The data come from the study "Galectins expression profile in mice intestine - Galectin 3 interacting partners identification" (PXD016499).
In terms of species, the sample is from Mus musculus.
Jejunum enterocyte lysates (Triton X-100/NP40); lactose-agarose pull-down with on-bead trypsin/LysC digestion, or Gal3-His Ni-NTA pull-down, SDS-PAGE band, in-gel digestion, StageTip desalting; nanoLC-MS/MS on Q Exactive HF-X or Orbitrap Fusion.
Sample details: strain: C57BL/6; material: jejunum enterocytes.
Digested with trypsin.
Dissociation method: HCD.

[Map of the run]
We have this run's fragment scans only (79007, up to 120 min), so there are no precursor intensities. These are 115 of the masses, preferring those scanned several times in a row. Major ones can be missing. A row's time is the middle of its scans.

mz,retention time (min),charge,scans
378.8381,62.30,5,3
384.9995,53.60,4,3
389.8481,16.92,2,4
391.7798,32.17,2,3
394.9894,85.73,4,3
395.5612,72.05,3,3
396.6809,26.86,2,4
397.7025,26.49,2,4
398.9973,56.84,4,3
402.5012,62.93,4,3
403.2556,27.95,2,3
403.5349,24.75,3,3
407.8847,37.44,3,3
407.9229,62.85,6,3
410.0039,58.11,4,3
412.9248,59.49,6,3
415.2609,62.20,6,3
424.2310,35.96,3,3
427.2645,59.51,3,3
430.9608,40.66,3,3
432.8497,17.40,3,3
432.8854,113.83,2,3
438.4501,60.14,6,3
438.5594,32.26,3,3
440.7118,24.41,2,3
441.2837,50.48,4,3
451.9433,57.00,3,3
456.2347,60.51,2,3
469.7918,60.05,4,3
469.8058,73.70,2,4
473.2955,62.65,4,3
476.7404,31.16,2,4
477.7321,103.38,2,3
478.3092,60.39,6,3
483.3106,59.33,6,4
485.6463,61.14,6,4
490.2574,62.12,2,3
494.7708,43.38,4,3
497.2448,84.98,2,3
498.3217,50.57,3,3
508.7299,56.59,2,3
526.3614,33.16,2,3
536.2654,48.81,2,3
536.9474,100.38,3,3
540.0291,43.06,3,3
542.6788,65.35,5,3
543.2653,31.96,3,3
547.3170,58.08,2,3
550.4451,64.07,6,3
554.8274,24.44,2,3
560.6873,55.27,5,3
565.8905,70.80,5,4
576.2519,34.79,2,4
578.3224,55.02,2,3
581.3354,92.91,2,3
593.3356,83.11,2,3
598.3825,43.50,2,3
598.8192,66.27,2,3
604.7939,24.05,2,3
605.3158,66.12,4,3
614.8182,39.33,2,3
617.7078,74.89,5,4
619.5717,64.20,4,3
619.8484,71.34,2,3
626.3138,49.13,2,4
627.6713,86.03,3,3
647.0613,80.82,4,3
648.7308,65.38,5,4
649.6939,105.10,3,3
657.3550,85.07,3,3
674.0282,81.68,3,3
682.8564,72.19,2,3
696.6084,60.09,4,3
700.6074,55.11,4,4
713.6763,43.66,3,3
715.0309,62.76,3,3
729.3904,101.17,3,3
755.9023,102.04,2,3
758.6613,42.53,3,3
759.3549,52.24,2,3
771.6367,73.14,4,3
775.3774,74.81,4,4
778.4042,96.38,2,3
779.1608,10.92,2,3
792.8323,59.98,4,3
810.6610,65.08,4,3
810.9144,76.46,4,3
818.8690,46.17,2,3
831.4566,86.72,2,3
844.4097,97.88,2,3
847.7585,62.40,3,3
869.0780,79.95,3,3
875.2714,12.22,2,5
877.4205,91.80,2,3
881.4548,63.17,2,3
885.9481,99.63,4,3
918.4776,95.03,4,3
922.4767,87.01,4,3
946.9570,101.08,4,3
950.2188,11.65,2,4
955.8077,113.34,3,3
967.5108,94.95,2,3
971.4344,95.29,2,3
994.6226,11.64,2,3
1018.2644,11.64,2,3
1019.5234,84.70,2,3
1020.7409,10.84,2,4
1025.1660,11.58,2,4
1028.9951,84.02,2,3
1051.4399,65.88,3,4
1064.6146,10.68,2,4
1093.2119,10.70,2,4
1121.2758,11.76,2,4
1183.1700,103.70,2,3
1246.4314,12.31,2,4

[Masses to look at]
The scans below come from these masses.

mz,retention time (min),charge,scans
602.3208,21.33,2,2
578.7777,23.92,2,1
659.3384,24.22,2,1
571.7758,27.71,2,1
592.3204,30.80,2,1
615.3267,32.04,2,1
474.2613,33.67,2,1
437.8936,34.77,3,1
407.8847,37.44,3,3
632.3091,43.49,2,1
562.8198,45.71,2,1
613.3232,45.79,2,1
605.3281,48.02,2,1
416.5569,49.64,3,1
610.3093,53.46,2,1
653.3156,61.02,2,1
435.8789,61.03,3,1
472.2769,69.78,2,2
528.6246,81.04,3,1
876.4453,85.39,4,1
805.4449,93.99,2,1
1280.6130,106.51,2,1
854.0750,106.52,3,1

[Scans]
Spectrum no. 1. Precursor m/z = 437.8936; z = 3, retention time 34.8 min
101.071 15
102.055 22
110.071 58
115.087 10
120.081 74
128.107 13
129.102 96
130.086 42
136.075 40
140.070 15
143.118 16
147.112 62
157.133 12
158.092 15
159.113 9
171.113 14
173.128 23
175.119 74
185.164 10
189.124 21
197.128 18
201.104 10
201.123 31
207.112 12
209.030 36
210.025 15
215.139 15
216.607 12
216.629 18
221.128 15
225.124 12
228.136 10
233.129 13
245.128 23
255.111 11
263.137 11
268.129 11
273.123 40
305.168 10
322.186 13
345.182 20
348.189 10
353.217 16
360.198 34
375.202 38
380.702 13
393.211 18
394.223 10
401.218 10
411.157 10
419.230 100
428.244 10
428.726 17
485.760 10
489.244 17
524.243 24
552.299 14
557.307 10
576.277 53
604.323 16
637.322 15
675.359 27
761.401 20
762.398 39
Peak assignments: 175.119 y(1)+ +R, 360.198 y(3)+ +GQ, 489.244 y(4)+ +E, 245.128 y(4)++, 576.277 y(5)+ +S, 524.243 b(5)+, 637.322 b(6)+ +L, 158.092 y(1)-NH3+, 201.123 a(2)+, 322.186 int HAL, 101.071 imm. Q, 102.055 imm. E, 110.071 imm. H
Interpretation: LDSHALVSEGQR (confident, 99%)

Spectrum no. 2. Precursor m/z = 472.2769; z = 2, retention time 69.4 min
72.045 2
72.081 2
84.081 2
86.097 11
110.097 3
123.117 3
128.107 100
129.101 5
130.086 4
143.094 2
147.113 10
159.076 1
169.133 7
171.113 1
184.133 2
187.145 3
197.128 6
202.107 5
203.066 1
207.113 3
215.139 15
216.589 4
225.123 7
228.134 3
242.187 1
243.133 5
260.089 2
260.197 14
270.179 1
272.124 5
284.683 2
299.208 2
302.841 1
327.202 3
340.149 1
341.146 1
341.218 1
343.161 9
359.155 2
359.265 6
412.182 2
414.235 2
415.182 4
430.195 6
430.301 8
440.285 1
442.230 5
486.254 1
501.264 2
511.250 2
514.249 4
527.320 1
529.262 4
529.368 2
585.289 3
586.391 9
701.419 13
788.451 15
Peak assignments: 147.113 y(1)+ +K, 260.197 y(2)+ +L, 359.265 y(3)+ +V, 430.301 y(4)+ +A, 529.368 y(5)+ +V, 586.391 y(6)+ +G, 701.419 y(7)+ +D, 788.451 y(8)+ +S, 243.133 b(2)+ +[Acetyl]-LS, 415.182 b(4)+ +DG, 514.249 b(5)+ +V, 585.289 b(6)+ +A, 129.101 y(1)-H2O+, 130.086 y(1)-NH3+, 242.187 y(2)-H2O+, 225.123 b(2)-H2O+, 340.149 b(3)-H2O+, 128.107 a(1)+, 215.139 a(2)+, 486.254 a(5)+, 171.113 int VA, 203.066 int SD, 228.134 int GVA, 260.089 int SDG, 270.179 int VAV, 272.124 int DGV, 327.202 int GVAV, 343.161 int DGVA, 359.155 int SDGV, 72.081 imm. V, 84.081 imm. K-NH3, 86.097 imm. L/I
Interpretation: [Acetyl]-LSDGVAVLK (probable, 90%)

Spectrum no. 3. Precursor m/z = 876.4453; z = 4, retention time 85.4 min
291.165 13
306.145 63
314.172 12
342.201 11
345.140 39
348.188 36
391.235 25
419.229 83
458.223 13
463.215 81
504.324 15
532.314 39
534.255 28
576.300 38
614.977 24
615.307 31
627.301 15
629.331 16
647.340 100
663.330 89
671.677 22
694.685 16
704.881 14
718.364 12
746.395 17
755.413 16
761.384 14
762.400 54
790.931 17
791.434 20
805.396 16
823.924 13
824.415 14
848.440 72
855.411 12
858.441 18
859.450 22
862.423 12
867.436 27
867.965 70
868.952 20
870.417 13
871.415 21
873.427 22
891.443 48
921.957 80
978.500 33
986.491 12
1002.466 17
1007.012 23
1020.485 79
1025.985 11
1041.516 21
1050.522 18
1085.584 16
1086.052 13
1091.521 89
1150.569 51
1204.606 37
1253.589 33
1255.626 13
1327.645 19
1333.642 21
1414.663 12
Peak assignments: 291.165 y(3)+ +SGK, 348.188 y(4)+ +G, 704.881 b(13)++, 755.413 b(14)++ +T, 790.931 b(15)++ +A, 848.440 b(16)++ +D, 921.957 b(17)++ +M[Oxidation], 614.977 b(17)+++, 978.500 b(18)++ +L, 1007.012 b(19)++ +G, 671.677 b(19)+++, 1050.522 b(20)++ +S, 1086.052 b(21)++ +A, 1150.569 b(22)++ +E, 873.427 y(9)-NH3+, 1002.466 y(10)-NH3+, 746.395 b(14)-H2O++, 1041.516 b(20)-H2O++, 314.172 int AEL, 345.140 int GSAE, 615.307 b(17)+++ isotope, 791.434 b(15)++ isotope
Interpretation: TIGTKPVAHIDQFTADM[Oxidation]LGSAELAEEVSLNGSGK (probable, 90%)

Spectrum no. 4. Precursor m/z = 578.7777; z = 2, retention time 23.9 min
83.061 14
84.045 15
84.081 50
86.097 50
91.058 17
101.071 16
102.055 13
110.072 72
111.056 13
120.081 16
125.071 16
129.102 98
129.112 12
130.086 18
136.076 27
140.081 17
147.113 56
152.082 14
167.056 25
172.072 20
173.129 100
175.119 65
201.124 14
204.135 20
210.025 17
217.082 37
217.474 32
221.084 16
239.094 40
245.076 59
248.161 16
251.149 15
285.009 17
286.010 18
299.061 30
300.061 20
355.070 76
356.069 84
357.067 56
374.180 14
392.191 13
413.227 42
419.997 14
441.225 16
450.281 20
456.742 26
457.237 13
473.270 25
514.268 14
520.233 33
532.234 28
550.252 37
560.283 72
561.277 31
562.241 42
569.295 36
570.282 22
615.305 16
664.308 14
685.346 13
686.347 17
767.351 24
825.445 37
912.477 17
Peak assignments: 147.113 y(1)+ +K, 248.161 y(2)+ +T, 615.305 y(5)+ +THE, 825.445 y(7)+ +PL, 413.227 y(7)++, 912.477 y(8)+ +S, 456.742 y(8)++, 245.076 b(2)+ +DE, 129.102 y(1)-H2O+, 130.086 y(1)-NH3+, 217.082 a(2)+, 84.045 imm. E-H2O, 84.081 imm. K-NH3, 86.097 imm. L/I, 102.055 imm. E, 110.072 imm. H
Interpretation: DESPLTHETK (confident, 99%)

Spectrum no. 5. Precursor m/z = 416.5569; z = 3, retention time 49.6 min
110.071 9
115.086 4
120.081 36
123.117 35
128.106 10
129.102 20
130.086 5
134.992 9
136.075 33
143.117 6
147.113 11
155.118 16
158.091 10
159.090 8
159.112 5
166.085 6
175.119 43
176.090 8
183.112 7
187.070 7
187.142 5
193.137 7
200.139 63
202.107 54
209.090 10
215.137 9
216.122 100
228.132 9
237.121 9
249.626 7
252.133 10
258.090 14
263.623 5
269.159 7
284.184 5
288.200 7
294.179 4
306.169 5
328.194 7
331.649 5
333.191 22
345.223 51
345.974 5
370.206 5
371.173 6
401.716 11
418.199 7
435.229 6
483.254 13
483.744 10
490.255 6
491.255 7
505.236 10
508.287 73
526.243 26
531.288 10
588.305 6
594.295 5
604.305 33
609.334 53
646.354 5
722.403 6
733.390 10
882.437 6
Peak assignments: 175.119 y(1)+ +R, 288.200 y(2)+ +L, 345.223 y(3)+ +G, 508.287 y(4)+ +Y, 609.334 y(5)+ +T, 882.437 y(7)+ +C[Carbamidomethyl]I, 490.255 y(8)++ +P, 269.159 b(2)+ +[Delta:H(2)C(2)]-NK, 526.243 b(4)+ +PC[Carbamidomethyl], 263.623 b(4)++, 158.091 y(1)-NH3+, 328.194 y(3)-NH3+, 491.255 y(4)-NH3+, 252.133 b(2)-NH3+, 371.173 int PC[Carbamidomethyl]I, 136.075 imm. Y
Interpretation: [Delta:H(2)C(2)]-NKPC[Carbamidomethyl]ITYGLR (probable, 85%)

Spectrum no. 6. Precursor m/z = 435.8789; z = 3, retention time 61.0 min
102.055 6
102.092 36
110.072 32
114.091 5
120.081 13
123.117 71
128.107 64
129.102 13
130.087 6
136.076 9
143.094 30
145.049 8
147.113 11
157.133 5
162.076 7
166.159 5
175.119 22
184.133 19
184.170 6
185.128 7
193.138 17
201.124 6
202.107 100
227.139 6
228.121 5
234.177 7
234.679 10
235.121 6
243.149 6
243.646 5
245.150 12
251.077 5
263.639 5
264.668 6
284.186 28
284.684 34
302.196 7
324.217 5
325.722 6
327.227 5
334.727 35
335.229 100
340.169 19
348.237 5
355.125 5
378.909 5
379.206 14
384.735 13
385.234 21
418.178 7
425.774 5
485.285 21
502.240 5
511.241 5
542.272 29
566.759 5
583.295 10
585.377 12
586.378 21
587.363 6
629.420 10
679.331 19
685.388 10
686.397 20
Peak assignments: 175.119 y(1)+ +R, 379.206 y(3)+ +FG, 542.272 y(4)+ +Y, 679.331 y(5)+ +H, 340.169 y(5)++, 511.241 y(8)++ +ENV, 502.240 y(8)-H2O++, 566.759 y(9)-H2O++, 128.107 a(1)+, 102.055 imm. E, 110.072 imm. H, 120.081 imm. F, 136.076 imm. Y
Interpretation: [Acetyl]-LEENVHYFGR (likely, 70%)

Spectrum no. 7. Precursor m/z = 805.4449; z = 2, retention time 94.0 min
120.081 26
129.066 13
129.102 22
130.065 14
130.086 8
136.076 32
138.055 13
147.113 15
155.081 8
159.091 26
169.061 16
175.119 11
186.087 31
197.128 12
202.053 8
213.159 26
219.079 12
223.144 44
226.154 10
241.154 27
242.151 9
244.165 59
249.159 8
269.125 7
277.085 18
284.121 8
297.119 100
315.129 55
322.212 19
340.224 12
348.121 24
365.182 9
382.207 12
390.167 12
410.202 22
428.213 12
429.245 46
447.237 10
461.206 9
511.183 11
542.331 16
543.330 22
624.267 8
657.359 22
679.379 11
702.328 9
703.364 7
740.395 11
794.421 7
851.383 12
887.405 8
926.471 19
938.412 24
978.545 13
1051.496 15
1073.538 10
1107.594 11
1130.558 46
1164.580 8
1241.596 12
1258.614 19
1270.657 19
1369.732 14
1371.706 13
Peak assignments: 147.113 y(1)+ +K, 543.330 y(4)+ +PWL, 794.421 y(6)+ +NH, 978.545 y(8)+ +AL, 1107.594 y(9)+ +E, 1270.657 y(10)+ +Y, 1369.732 y(11)+ +V, 241.154 b(2)+ +[Delta:H(2)C(2)]-IT, 340.224 b(3)+ +V, 703.364 b(6)+ +YEA, 129.102 y(1)-H2O+, 130.086 y(1)-NH3+, 429.245 y(3)-NH3+, 223.144 b(2)-H2O+, 322.212 b(3)-H2O+, 213.159 a(2)+, 428.213 int EALN, 136.076 imm. Y, 159.091 imm. W
Interpretation: [Delta:H(2)C(2)]-ITVYEALNHPWLK (likely, 75%)

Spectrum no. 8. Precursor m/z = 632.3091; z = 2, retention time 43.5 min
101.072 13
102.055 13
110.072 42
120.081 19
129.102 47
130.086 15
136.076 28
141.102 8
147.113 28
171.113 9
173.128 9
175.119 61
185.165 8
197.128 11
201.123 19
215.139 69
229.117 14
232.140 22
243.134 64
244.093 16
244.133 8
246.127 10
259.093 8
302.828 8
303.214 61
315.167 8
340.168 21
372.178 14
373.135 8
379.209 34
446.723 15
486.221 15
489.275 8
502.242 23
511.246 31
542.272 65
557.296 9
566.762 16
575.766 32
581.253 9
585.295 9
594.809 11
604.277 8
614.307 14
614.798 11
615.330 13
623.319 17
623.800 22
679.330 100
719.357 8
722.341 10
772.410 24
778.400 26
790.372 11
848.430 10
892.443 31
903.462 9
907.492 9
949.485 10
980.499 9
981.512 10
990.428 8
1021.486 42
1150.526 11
Peak assignments: 175.119 y(1)+ +R, 232.140 y(2)+ +G, 379.209 y(3)+ +F, 542.272 y(4)+ +Y, 679.330 y(5)+ +H, 340.168 y(5)++, 778.400 y(6)+ +V, 892.443 y(7)+ +N, 446.723 y(7)++, 1021.486 y(8)+ +E, 511.246 y(8)++, 1150.526 y(9)+ +E, 575.766 y(9)++, 243.134 b(2)+ +LE, 372.178 b(3)+ +E, 486.221 b(4)+ +N, 722.341 b(6)+ +VH, 502.242 y(8)-H2O++, 566.762 y(9)-H2O++, 215.139 a(2)+, 623.800 prec-NH3++, 244.093 int EN, 259.093 int EE, 373.135 int EEN, 102.055 imm. E, 110.072 imm. H, 120.081 imm. F, 136.076 imm. Y
Interpretation: LEENVHYFGR (confident, 99%)

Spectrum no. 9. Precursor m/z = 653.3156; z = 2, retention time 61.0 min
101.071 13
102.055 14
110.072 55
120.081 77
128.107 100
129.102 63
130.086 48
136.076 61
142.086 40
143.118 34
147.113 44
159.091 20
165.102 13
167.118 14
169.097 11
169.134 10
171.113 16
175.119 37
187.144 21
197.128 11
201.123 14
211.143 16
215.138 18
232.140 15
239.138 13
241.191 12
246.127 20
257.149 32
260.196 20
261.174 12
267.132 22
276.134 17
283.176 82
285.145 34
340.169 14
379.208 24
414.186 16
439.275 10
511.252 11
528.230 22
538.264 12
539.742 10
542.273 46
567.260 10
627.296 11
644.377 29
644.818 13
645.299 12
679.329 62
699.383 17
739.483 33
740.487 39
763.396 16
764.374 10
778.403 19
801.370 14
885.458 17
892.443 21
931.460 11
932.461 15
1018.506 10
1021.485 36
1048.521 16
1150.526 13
Against scan 8, the neutral mass is about 42.01 Da heavier. Shared peaks include scan 8's y(4)+, y(5)+, y(5)++, y(6)+, y(7)+, y(8)+, y(8)++ and y(9)+. Shifted by that mass: that scan's b(2)+ to 285.145, b(3)+ to 414.186, b(4)+ to 528.230.
Peak assignments: 175.119 y(1)+ +R, 232.140 y(2)+ +G, 379.208 y(3)+ +F, 542.273 y(4)+ +Y, 679.329 y(5)+ +H, 340.169 y(5)++, 778.403 y(6)+ +V, 892.443 y(7)+ +N, 1021.485 y(8)+ +E, 511.252 y(8)++, 1150.526 y(9)+ +E, 285.145 b(2)+ +[Acetyl]-LE, 414.186 b(3)+ +E, 528.230 b(4)+ +N, 627.296 b(5)+ +V, 567.260 y(9)-NH3++, 267.132 b(2)-H2O+, 128.107 a(1)+, 257.149 a(2)+, 102.055 imm. E, 110.072 imm. H, 120.081 imm. F, 136.076 imm. Y
Interpretation: [Acetyl]-LEENVHYFGR (probable, 90%)

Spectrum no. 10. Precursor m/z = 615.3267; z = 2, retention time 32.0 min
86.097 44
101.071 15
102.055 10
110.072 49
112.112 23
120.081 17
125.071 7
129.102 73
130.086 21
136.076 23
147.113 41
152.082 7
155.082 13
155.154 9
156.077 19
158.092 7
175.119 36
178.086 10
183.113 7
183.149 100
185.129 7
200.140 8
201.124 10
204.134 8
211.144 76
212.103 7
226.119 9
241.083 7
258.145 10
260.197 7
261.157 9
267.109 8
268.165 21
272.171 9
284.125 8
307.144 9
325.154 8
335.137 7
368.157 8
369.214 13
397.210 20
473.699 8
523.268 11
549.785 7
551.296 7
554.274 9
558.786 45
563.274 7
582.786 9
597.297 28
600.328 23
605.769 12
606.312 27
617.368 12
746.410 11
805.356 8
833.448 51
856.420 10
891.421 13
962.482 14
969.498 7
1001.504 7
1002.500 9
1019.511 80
Peak assignments: 147.113 y(1)+ +K, 617.368 y(5)+, 746.410 y(6)+ +E, 833.448 y(7)+ +S, 962.482 y(8)+ +E, 1019.511 y(9)+ +G, 211.144 b(2)+ +[Delta:H(2)C(2)]-LA, 268.165 b(3)+ +G, 397.210 b(4)+ +E, 129.102 y(1)-H2O+, 130.086 y(1)-NH3+, 1001.504 y(9)-H2O+, 112.112 a(1)+, 183.149 a(2)+, 369.214 a(4)+, 86.097 imm. L/I, 102.055 imm. E
Interpretation: [Delta:H(2)C(2)]-LAGESESNLRK (unlikely, 35%)

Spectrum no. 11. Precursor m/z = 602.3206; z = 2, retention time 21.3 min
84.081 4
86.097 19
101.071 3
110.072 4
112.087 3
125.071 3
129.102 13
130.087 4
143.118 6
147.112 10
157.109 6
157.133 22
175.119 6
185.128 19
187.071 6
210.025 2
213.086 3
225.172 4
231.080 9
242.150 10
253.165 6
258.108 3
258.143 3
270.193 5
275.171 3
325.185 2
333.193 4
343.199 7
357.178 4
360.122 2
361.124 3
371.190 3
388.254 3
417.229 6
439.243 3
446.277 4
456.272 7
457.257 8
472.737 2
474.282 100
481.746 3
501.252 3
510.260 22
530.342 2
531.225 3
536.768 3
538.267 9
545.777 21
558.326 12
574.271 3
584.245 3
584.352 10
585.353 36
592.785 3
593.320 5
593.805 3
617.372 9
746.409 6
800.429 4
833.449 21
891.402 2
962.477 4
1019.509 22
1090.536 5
Peak assignments: 147.112 y(1)+ +K, 530.342 y(4)+ +NLR, 617.372 y(5)+ +S, 746.409 y(6)+ +E, 833.449 y(7)+ +S, 417.229 y(7)++, 962.477 y(8)+ +E, 481.746 y(8)++, 1019.509 y(9)+ +G, 510.260 y(9)++, 1090.536 y(10)+ +A, 545.777 y(10)++, 185.128 b(2)+ +LA, 242.150 b(3)+ +G, 371.190 b(4)+ +E, 129.102 y(1)-H2O+, 130.087 y(1)-NH3+, 472.737 y(8)-H2O++, 501.252 y(9)-H2O++, 536.768 y(10)-H2O++, 157.133 a(2)+, 343.199 a(4)+, 593.320 prec-H2O++, 593.805 prec-NH3++, 187.071 int GE, 258.108 int AGE, 270.193 int LR, 84.081 imm. K-NH3, 86.097 imm. L/I, 112.087 imm. R-NH3
Interpretation: LAGESESNLRK (confident, 99%)

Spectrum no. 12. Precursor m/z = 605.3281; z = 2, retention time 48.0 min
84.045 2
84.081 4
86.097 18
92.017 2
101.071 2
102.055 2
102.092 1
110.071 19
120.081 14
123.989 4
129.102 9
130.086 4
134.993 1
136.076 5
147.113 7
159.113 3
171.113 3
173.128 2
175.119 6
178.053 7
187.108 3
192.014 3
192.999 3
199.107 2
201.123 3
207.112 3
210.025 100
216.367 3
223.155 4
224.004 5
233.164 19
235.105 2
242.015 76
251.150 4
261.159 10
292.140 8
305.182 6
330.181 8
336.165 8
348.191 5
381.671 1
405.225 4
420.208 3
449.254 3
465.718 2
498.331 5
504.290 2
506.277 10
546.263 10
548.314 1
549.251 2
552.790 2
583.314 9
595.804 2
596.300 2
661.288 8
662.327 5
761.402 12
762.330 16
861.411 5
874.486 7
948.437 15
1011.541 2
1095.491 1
Peak assignments: 147.113 y(1)+ +K, 305.182 y(3)+ +GT, 420.208 y(4)+ +D, 549.251 y(5)+ +E, 662.327 y(6)+ +L, 761.402 y(7)+ +V, 874.486 y(8)+ +I, 1011.541 y(9)+ +H, 506.277 y(9)++, 199.107 b(2)+ +[Delta:H(2)C(2)]-TA, 336.165 b(3)+ +H, 449.254 b(4)+ +I, 548.314 b(5)+ +V, 129.102 y(1)-H2O+, 130.086 y(1)-NH3+, 171.113 a(2)+, 84.045 imm. E-H2O, 84.081 imm. K-NH3, 86.097 imm. L/I, 102.055 imm. E, 110.071 imm. H
Interpretation: [Delta:H(2)C(2)]-TAHIVLEDGTK (probable, 85%)

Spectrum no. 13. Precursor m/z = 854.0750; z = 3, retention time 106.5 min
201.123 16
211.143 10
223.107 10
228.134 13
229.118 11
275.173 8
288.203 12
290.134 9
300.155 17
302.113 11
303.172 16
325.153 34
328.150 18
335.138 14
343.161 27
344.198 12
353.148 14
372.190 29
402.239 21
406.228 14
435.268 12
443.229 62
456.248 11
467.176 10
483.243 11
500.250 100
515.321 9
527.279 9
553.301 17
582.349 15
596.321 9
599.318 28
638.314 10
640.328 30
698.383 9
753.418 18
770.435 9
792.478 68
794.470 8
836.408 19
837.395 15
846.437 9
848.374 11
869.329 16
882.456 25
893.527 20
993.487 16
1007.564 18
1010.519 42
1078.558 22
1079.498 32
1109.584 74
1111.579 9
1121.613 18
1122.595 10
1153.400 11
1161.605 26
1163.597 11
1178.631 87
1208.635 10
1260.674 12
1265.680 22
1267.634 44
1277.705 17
Peak assignments: 288.203 y(2)+ +IR, 435.268 y(3)+ +F, 582.349 y(4)+ +F, 792.478 y(6)+ +PI, 893.527 y(7)+ +T, 1007.564 y(8)+ +N, 1121.613 y(9)+ +N, 1178.631 y(10)+ +G, 1277.705 y(11)+ +V, 753.418 y(13)++ +DL, 846.437 y(14)++ +W, 353.148 b(2)+ +[Acetyl]-FY, 869.329 b(7)+, 1161.605 y(10)-NH3+, 1260.674 y(11)-NH3+, 335.138 b(2)-H2O+, 1153.400 b(9)-NH3+, 325.153 a(2)+
Interpretation: [Acetyl]-FYTEDGNWDLVGNNTPIFFIR (probable, 85%)

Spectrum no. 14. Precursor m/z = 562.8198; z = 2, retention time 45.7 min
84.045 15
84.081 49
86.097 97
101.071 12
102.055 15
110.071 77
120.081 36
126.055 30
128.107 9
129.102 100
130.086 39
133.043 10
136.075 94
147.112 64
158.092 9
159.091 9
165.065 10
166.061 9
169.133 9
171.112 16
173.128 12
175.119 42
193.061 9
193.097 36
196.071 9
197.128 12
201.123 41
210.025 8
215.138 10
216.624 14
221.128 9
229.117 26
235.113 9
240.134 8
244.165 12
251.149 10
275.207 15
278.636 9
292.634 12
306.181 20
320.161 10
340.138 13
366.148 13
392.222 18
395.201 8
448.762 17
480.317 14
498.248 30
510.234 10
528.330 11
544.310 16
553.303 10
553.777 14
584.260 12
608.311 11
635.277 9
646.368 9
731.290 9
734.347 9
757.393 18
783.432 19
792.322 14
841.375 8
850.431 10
Peak assignments: 147.112 y(1)+ +K, 275.207 y(2)+ +K, 646.368 y(5)+ +ELE, 783.432 y(6)+ +H, 392.222 y(6)++, 448.762 y(7)++ +I, 229.117 b(2)+ +DI, 240.134 b(4)++ +IH, 608.311 b(5)+ +E, 850.431 b(7)+ +LE, 129.102 y(1)-H2O+, 130.086 y(1)-NH3+, 201.123 a(2)+, 84.045 imm. E-H2O, 84.081 imm. K-NH3, 86.097 imm. L/I, 102.055 imm. E, 110.071 imm. H
Interpretation: DIIHELEKK (confident, 99%)

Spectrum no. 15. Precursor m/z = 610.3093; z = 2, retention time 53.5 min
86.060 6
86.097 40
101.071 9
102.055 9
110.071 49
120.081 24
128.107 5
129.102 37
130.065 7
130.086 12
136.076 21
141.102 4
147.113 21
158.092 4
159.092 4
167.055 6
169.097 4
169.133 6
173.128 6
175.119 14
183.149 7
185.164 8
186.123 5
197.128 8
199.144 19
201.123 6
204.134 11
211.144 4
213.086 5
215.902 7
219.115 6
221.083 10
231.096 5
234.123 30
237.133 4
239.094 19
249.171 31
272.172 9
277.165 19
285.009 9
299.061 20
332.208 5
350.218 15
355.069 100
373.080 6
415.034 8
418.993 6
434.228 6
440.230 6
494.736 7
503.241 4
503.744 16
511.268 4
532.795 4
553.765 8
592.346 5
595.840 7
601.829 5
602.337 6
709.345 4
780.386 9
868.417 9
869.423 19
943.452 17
Peak assignments: 147.113 y(1)+ +K, 204.134 y(2)+ +G, 434.228 y(4)+ +TE, 709.345 y(6)+ +FQ, 780.386 y(7)+ +A, 943.452 y(8)+ +Y, 277.165 b(2)+ +[Delta:H(2)C(2)]-LH, 440.230 b(3)+ +Y, 511.268 b(4)+ +A, 129.102 y(1)-H2O+, 130.086 y(1)-NH3+, 186.123 y(2)-H2O+, 869.423 b(7)-H2O+, 249.171 a(2)+, 86.097 imm. L/I, 101.071 imm. Q, 102.055 imm. E, 110.071 imm. H, 120.081 imm. F, 136.076 imm. Y
Interpretation: [Delta:H(2)C(2)]-LHYAFQTEGK (likely, 80%)

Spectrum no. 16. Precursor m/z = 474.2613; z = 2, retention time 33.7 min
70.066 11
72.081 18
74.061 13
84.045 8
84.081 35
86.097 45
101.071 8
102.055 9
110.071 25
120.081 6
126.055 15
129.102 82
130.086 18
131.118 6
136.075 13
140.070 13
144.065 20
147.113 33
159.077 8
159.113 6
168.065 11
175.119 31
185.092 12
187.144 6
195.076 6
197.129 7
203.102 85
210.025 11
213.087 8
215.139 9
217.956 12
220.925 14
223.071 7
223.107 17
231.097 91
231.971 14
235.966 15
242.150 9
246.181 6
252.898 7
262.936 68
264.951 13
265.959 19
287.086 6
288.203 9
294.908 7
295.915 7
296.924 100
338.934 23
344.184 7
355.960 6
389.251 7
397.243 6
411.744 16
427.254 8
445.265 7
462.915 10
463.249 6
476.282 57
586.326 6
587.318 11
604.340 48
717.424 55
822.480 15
Peak assignments: 175.119 y(1)+ +R, 288.203 y(2)+ +L, 389.251 y(3)+ +T, 476.282 y(4)+ +S, 604.340 y(5)+ +Q, 717.424 y(6)+ +L, 231.097 b(2)+ +TE, 344.184 b(3)+ +L, 586.326 y(5)-H2O+, 587.318 y(5)-NH3+, 213.087 b(2)-H2O+, 74.061 a(1)+, 203.102 a(2)+, 84.045 imm. E-H2O, 86.097 imm. L/I, 101.071 imm. Q, 102.055 imm. E
Interpretation: TELQSTLR (confident, 99%)

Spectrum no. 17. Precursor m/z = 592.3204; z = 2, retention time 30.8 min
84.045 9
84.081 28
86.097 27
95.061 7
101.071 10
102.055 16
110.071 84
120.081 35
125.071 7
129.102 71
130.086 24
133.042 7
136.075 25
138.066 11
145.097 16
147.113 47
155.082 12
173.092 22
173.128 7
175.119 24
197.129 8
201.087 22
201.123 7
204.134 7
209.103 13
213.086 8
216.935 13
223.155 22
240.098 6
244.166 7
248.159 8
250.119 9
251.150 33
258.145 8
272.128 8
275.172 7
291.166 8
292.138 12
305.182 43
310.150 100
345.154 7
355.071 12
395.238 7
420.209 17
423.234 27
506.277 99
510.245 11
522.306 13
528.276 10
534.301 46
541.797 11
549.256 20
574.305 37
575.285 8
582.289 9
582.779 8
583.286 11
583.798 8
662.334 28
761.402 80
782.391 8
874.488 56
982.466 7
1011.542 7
Relative to scan 12, the neutral mass is about 26.02 Da lighter. The peaks in common include scan 12's y(3)+, y(4)+, y(5)+, y(6)+, y(7)+, y(8)+, y(9)+ and y(9)++. Shifted by that mass: that scan's b(2)+ to 173.092, b(3)+ to 310.150, b(4)+ to 423.234, b(5)+ to 522.306.
Peak assignments: 147.113 y(1)+ +K, 248.159 y(2)+ +T, 305.182 y(3)+ +G, 420.209 y(4)+ +D, 549.256 y(5)+ +E, 662.334 y(6)+ +L, 761.402 y(7)+ +V, 874.488 y(8)+ +I, 1011.542 y(9)+ +H, 506.277 y(9)++, 541.797 y(10)++ +A, 173.092 b(2)+ +TA, 310.150 b(3)+ +H, 423.234 b(4)+ +I, 522.306 b(5)+ +V, 129.102 y(1)-H2O+, 130.086 y(1)-NH3+, 155.082 b(2)-H2O+, 292.138 b(3)-H2O+, 145.097 a(2)+, 395.238 a(4)+, 209.103 int AH, 223.155 int HI-CO, 251.150 int HI, 84.045 imm. E-H2O, 84.081 imm. K-NH3, 86.097 imm. L/I, 102.055 imm. E, 110.071 imm. H
Interpretation: TAHIVLEDGTK (confident, 99%)

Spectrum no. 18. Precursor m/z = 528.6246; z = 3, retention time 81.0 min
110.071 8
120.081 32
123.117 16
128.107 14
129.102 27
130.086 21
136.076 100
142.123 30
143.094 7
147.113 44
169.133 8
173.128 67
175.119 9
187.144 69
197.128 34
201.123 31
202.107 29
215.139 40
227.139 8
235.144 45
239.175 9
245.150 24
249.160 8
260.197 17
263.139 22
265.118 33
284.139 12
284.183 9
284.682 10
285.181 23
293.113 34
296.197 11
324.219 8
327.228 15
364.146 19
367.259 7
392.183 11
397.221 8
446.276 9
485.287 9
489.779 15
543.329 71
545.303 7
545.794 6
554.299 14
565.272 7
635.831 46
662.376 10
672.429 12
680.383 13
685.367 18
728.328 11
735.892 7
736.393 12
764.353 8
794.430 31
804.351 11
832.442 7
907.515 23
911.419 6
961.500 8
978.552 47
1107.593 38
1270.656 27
Peak assignments: 147.113 y(1)+ +K, 260.197 y(2)+ +L, 446.276 y(3)+ +W, 543.329 y(4)+ +P, 680.383 y(5)+ +H, 794.430 y(6)+ +N, 907.515 y(7)+ +L, 978.552 y(8)+ +A, 489.779 y(8)++, 1107.593 y(9)+ +E, 554.299 y(9)++, 1270.656 y(10)+ +Y, 635.831 y(10)++, 685.367 y(11)++ +V, 735.892 y(12)++ +T, 215.139 b(2)+ +IT, 129.102 y(1)-H2O+, 130.086 y(1)-NH3+, 197.128 b(2)-H2O+, 296.197 b(3)-H2O+, 187.144 a(2)+, 173.128 int TV-CO, 201.123 int TV, 235.144 int VY-CO, 263.139 int VY, 265.118 int YE-CO, 284.139 int PW, 293.113 int YE, 392.183 int VYE, 397.221 int PWL, 110.071 imm. H, 136.076 imm. Y, 736.393 y(12)++ isotope
Interpretation: ITVYEALNHPWLK (confident, 99%)

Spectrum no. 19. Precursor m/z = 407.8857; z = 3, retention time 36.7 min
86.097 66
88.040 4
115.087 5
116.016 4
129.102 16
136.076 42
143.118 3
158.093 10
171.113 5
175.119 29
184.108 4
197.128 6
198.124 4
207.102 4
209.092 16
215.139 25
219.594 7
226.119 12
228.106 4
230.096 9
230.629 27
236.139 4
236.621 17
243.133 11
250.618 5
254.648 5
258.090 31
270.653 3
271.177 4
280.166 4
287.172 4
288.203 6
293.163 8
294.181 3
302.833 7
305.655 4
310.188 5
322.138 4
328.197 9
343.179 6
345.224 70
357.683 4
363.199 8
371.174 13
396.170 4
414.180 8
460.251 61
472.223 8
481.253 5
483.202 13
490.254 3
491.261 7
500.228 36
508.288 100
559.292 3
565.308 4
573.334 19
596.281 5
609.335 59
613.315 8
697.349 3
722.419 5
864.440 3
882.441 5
Relative to scan 5, this peptide measures about 26.01 Da lighter. The peaks in common include that scan's y(1)+, y(2)+, y(3)+, y(4)+, y(5)+ and y(8)++. Shifted by that mass, divided by the ion's charge: scan 5's b(4)+ to 500.228, b(4)++ to 250.618.
Peak assignments: 175.119 y(1)+ +R, 288.203 y(2)+ +L, 345.224 y(3)+ +G, 508.288 y(4)+ +Y, 254.648 y(4)++, 609.335 y(5)+ +T, 722.419 y(6)+ +I, 490.254 y(8)++ +PC[Carbamidomethyl], 500.228 b(4)+, 250.618 b(4)++, 613.315 b(5)+ +I, 357.683 b(6)++ +T, 158.093 y(1)-NH3+, 271.177 y(2)-NH3+, 328.197 y(3)-NH3+, 491.261 y(4)-NH3+, 864.440 y(7)-H2O+, 481.253 y(8)-H2O++, 226.119 b(2)-NH3+, 483.202 b(4)-NH3+, 596.281 b(5)-NH3+, 143.118 int GL-CO, 171.113 int GL, 197.128 int IT-H2O, 215.139 int IT, 230.096 int PC[Carbamidomethyl]-CO, 258.090 int PC[Carbamidomethyl], 322.138 int TYG, 371.174 int PC[Carbamidomethyl]I, 472.223 int PC[Carbamidomethyl]IT, 86.097 imm. L/I, 136.076 imm. Y
Interpretation: NKPC[Carbamidomethyl]ITYGLR (confident, 99%)

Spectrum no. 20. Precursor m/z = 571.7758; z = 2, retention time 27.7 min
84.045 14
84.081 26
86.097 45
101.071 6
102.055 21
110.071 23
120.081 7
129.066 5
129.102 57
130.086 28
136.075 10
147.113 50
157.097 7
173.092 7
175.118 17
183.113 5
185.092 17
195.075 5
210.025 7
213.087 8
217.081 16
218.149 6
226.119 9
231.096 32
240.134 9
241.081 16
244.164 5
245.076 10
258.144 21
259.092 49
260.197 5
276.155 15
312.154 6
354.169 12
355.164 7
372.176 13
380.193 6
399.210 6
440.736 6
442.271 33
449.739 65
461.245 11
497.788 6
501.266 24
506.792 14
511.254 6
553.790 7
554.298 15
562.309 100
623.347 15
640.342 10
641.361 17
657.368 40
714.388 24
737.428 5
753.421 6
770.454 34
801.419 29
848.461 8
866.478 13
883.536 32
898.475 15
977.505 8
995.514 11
Peak assignments: 175.118 y(1)+ +R, 461.245 y(4)+ +GTQ, 657.368 y(6)+ +PV, 714.388 y(7)+ +G, 801.419 y(8)+ +S, 898.475 y(9)+ +P, 449.739 y(9)++, 245.076 b(2)+ +DE, 640.342 y(6)-NH3+, 440.736 y(9)-H2O++, 217.081 a(2)+, 240.134 int VGT-H2O, 258.144 int VGT, 84.045 imm. E-H2O, 101.071 imm. Q, 102.055 imm. E
Interpretation: DEPSGPVGTQR (confident, 99%)

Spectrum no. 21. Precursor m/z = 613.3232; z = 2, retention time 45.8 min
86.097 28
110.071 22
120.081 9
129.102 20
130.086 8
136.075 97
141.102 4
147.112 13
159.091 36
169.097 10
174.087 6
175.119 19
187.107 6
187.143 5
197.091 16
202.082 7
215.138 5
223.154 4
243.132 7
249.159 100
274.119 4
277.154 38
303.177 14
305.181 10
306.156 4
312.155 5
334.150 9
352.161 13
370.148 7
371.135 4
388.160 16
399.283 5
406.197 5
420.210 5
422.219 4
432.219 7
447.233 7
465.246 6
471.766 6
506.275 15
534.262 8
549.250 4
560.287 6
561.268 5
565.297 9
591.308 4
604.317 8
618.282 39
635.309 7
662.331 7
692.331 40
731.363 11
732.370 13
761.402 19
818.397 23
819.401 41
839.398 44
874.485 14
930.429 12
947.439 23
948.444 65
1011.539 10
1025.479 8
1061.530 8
Compared with scan 17, this peptide measures about 42.01 Da heavier. Shared peaks include that scan's y(3)+, y(4)+, y(5)+, y(6)+, y(7)+, y(8)+, y(9)+ and y(9)++. Moved by the same mass: that scan's b(3)+ to 352.161, b(4)+ to 465.246.
Peak assignments: 147.112 y(1)+ +K, 305.181 y(3)+ +GT, 420.210 y(4)+ +D, 549.250 y(5)+ +E, 662.331 y(6)+ +L, 761.402 y(7)+ +V, 874.485 y(8)+ +I, 1011.539 y(9)+ +H, 506.275 y(9)++, 352.161 b(3)+ +[Acetyl]-TAH, 465.246 b(4)+ +I, 129.102 y(1)-H2O+, 130.086 y(1)-NH3+, 197.091 b(2)-H2O+, 334.150 b(3)-H2O+, 447.233 b(4)-H2O+, 1061.530 b(10)-H2O+, 187.107 a(2)+, 604.317 prec-H2O++, 86.097 imm. L/I, 110.071 imm. H
Interpretation: [Acetyl]-TAHIVLEDGTK (likely, 70%)

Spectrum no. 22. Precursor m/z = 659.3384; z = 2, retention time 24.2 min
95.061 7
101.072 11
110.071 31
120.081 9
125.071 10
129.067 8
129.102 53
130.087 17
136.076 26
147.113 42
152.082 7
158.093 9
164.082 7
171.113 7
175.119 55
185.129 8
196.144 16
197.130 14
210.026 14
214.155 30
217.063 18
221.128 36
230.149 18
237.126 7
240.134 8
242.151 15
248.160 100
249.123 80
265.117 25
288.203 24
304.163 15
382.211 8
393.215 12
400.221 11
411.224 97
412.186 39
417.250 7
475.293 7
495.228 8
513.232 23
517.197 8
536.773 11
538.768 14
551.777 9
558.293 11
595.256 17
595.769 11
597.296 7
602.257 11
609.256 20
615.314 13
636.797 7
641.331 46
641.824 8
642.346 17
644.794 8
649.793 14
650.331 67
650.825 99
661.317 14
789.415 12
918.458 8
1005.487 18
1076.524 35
Peak assignments: 175.119 y(1)+ +R, 661.317 y(5)+, 789.415 y(6)+ +K, 918.458 y(7)+ +E, 1005.487 y(8)+ +S, 1076.524 y(9)+ +A, 538.768 y(9)++, 242.151 b(2)+ +QI, 400.221 b(4)+ +AS, 158.093 y(1)-NH3+, 382.211 b(4)-H2O+, 101.072 a(1)+, 214.155 a(2)+, 650.331 prec-H2O++, 650.825 prec-NH3++
Interpretation: QIASEKEEIDR (confident, 99%)

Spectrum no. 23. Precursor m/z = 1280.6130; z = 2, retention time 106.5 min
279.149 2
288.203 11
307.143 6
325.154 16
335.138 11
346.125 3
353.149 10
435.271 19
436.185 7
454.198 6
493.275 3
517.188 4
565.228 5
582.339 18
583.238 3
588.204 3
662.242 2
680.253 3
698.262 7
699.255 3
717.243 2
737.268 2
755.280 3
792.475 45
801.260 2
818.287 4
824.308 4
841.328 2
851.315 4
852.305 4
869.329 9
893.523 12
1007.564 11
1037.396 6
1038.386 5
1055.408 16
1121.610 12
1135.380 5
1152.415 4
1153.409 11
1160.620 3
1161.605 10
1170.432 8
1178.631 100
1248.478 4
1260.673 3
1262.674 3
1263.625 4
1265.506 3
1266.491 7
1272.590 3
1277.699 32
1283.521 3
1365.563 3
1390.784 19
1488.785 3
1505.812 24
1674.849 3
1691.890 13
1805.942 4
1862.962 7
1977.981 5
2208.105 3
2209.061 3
Same neutral mass and time as scan 13, whose y(3)+, y(4)+, y(6)+, y(7)+, y(8)+, y(9)+, y(10)+ and y(11)+ recur. So this is probably the same peptide, though this scan can't settle it alone.
Peak assignments: -
Interpretation: no reliable match

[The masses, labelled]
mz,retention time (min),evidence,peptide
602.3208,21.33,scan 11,LAGESESNLRK
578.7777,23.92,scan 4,DESPLTHETK
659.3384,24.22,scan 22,QIASEKEEIDR
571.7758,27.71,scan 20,DEPSGPVGTQR
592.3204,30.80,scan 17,TAHIVLEDGTK
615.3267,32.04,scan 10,[Delta:H(2)C(2)]-LAGESESNLRK (only a guess)
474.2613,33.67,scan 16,TELQSTLR
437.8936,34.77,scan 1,LDSHALVSEGQR
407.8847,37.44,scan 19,NKPC[Carbamidomethyl]ITYGLR
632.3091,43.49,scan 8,LEENVHYFGR
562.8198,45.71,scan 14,DIIHELEKK
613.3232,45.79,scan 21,[Acetyl]-TAHIVLEDGTK (uncertain)
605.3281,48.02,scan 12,[Delta:H(2)C(2)]-TAHIVLEDGTK
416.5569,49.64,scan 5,[Delta:H(2)C(2)]-NKPC[Carbamidomethyl]ITYGLR
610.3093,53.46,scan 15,[Delta:H(2)C(2)]-LHYAFQTEGK (uncertain)
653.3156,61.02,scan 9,[Acetyl]-LEENVHYFGR
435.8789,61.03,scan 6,[Acetyl]-LEENVHYFGR (uncertain)
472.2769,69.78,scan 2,[Acetyl]-LSDGVAVLK
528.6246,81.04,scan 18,ITVYEALNHPWLK
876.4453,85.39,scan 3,TIGTKPVAHIDQFTADM[Oxidation]LGSAELAEEVSLNGSGK
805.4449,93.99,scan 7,[Delta:H(2)C(2)]-ITVYEALNHPWLK (uncertain)
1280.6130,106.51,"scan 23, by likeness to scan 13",[Acetyl]-FYTEDGNWDLVGNNTPIFFIR
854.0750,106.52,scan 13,[Acetyl]-FYTEDGNWDLVGNNTPIFFIR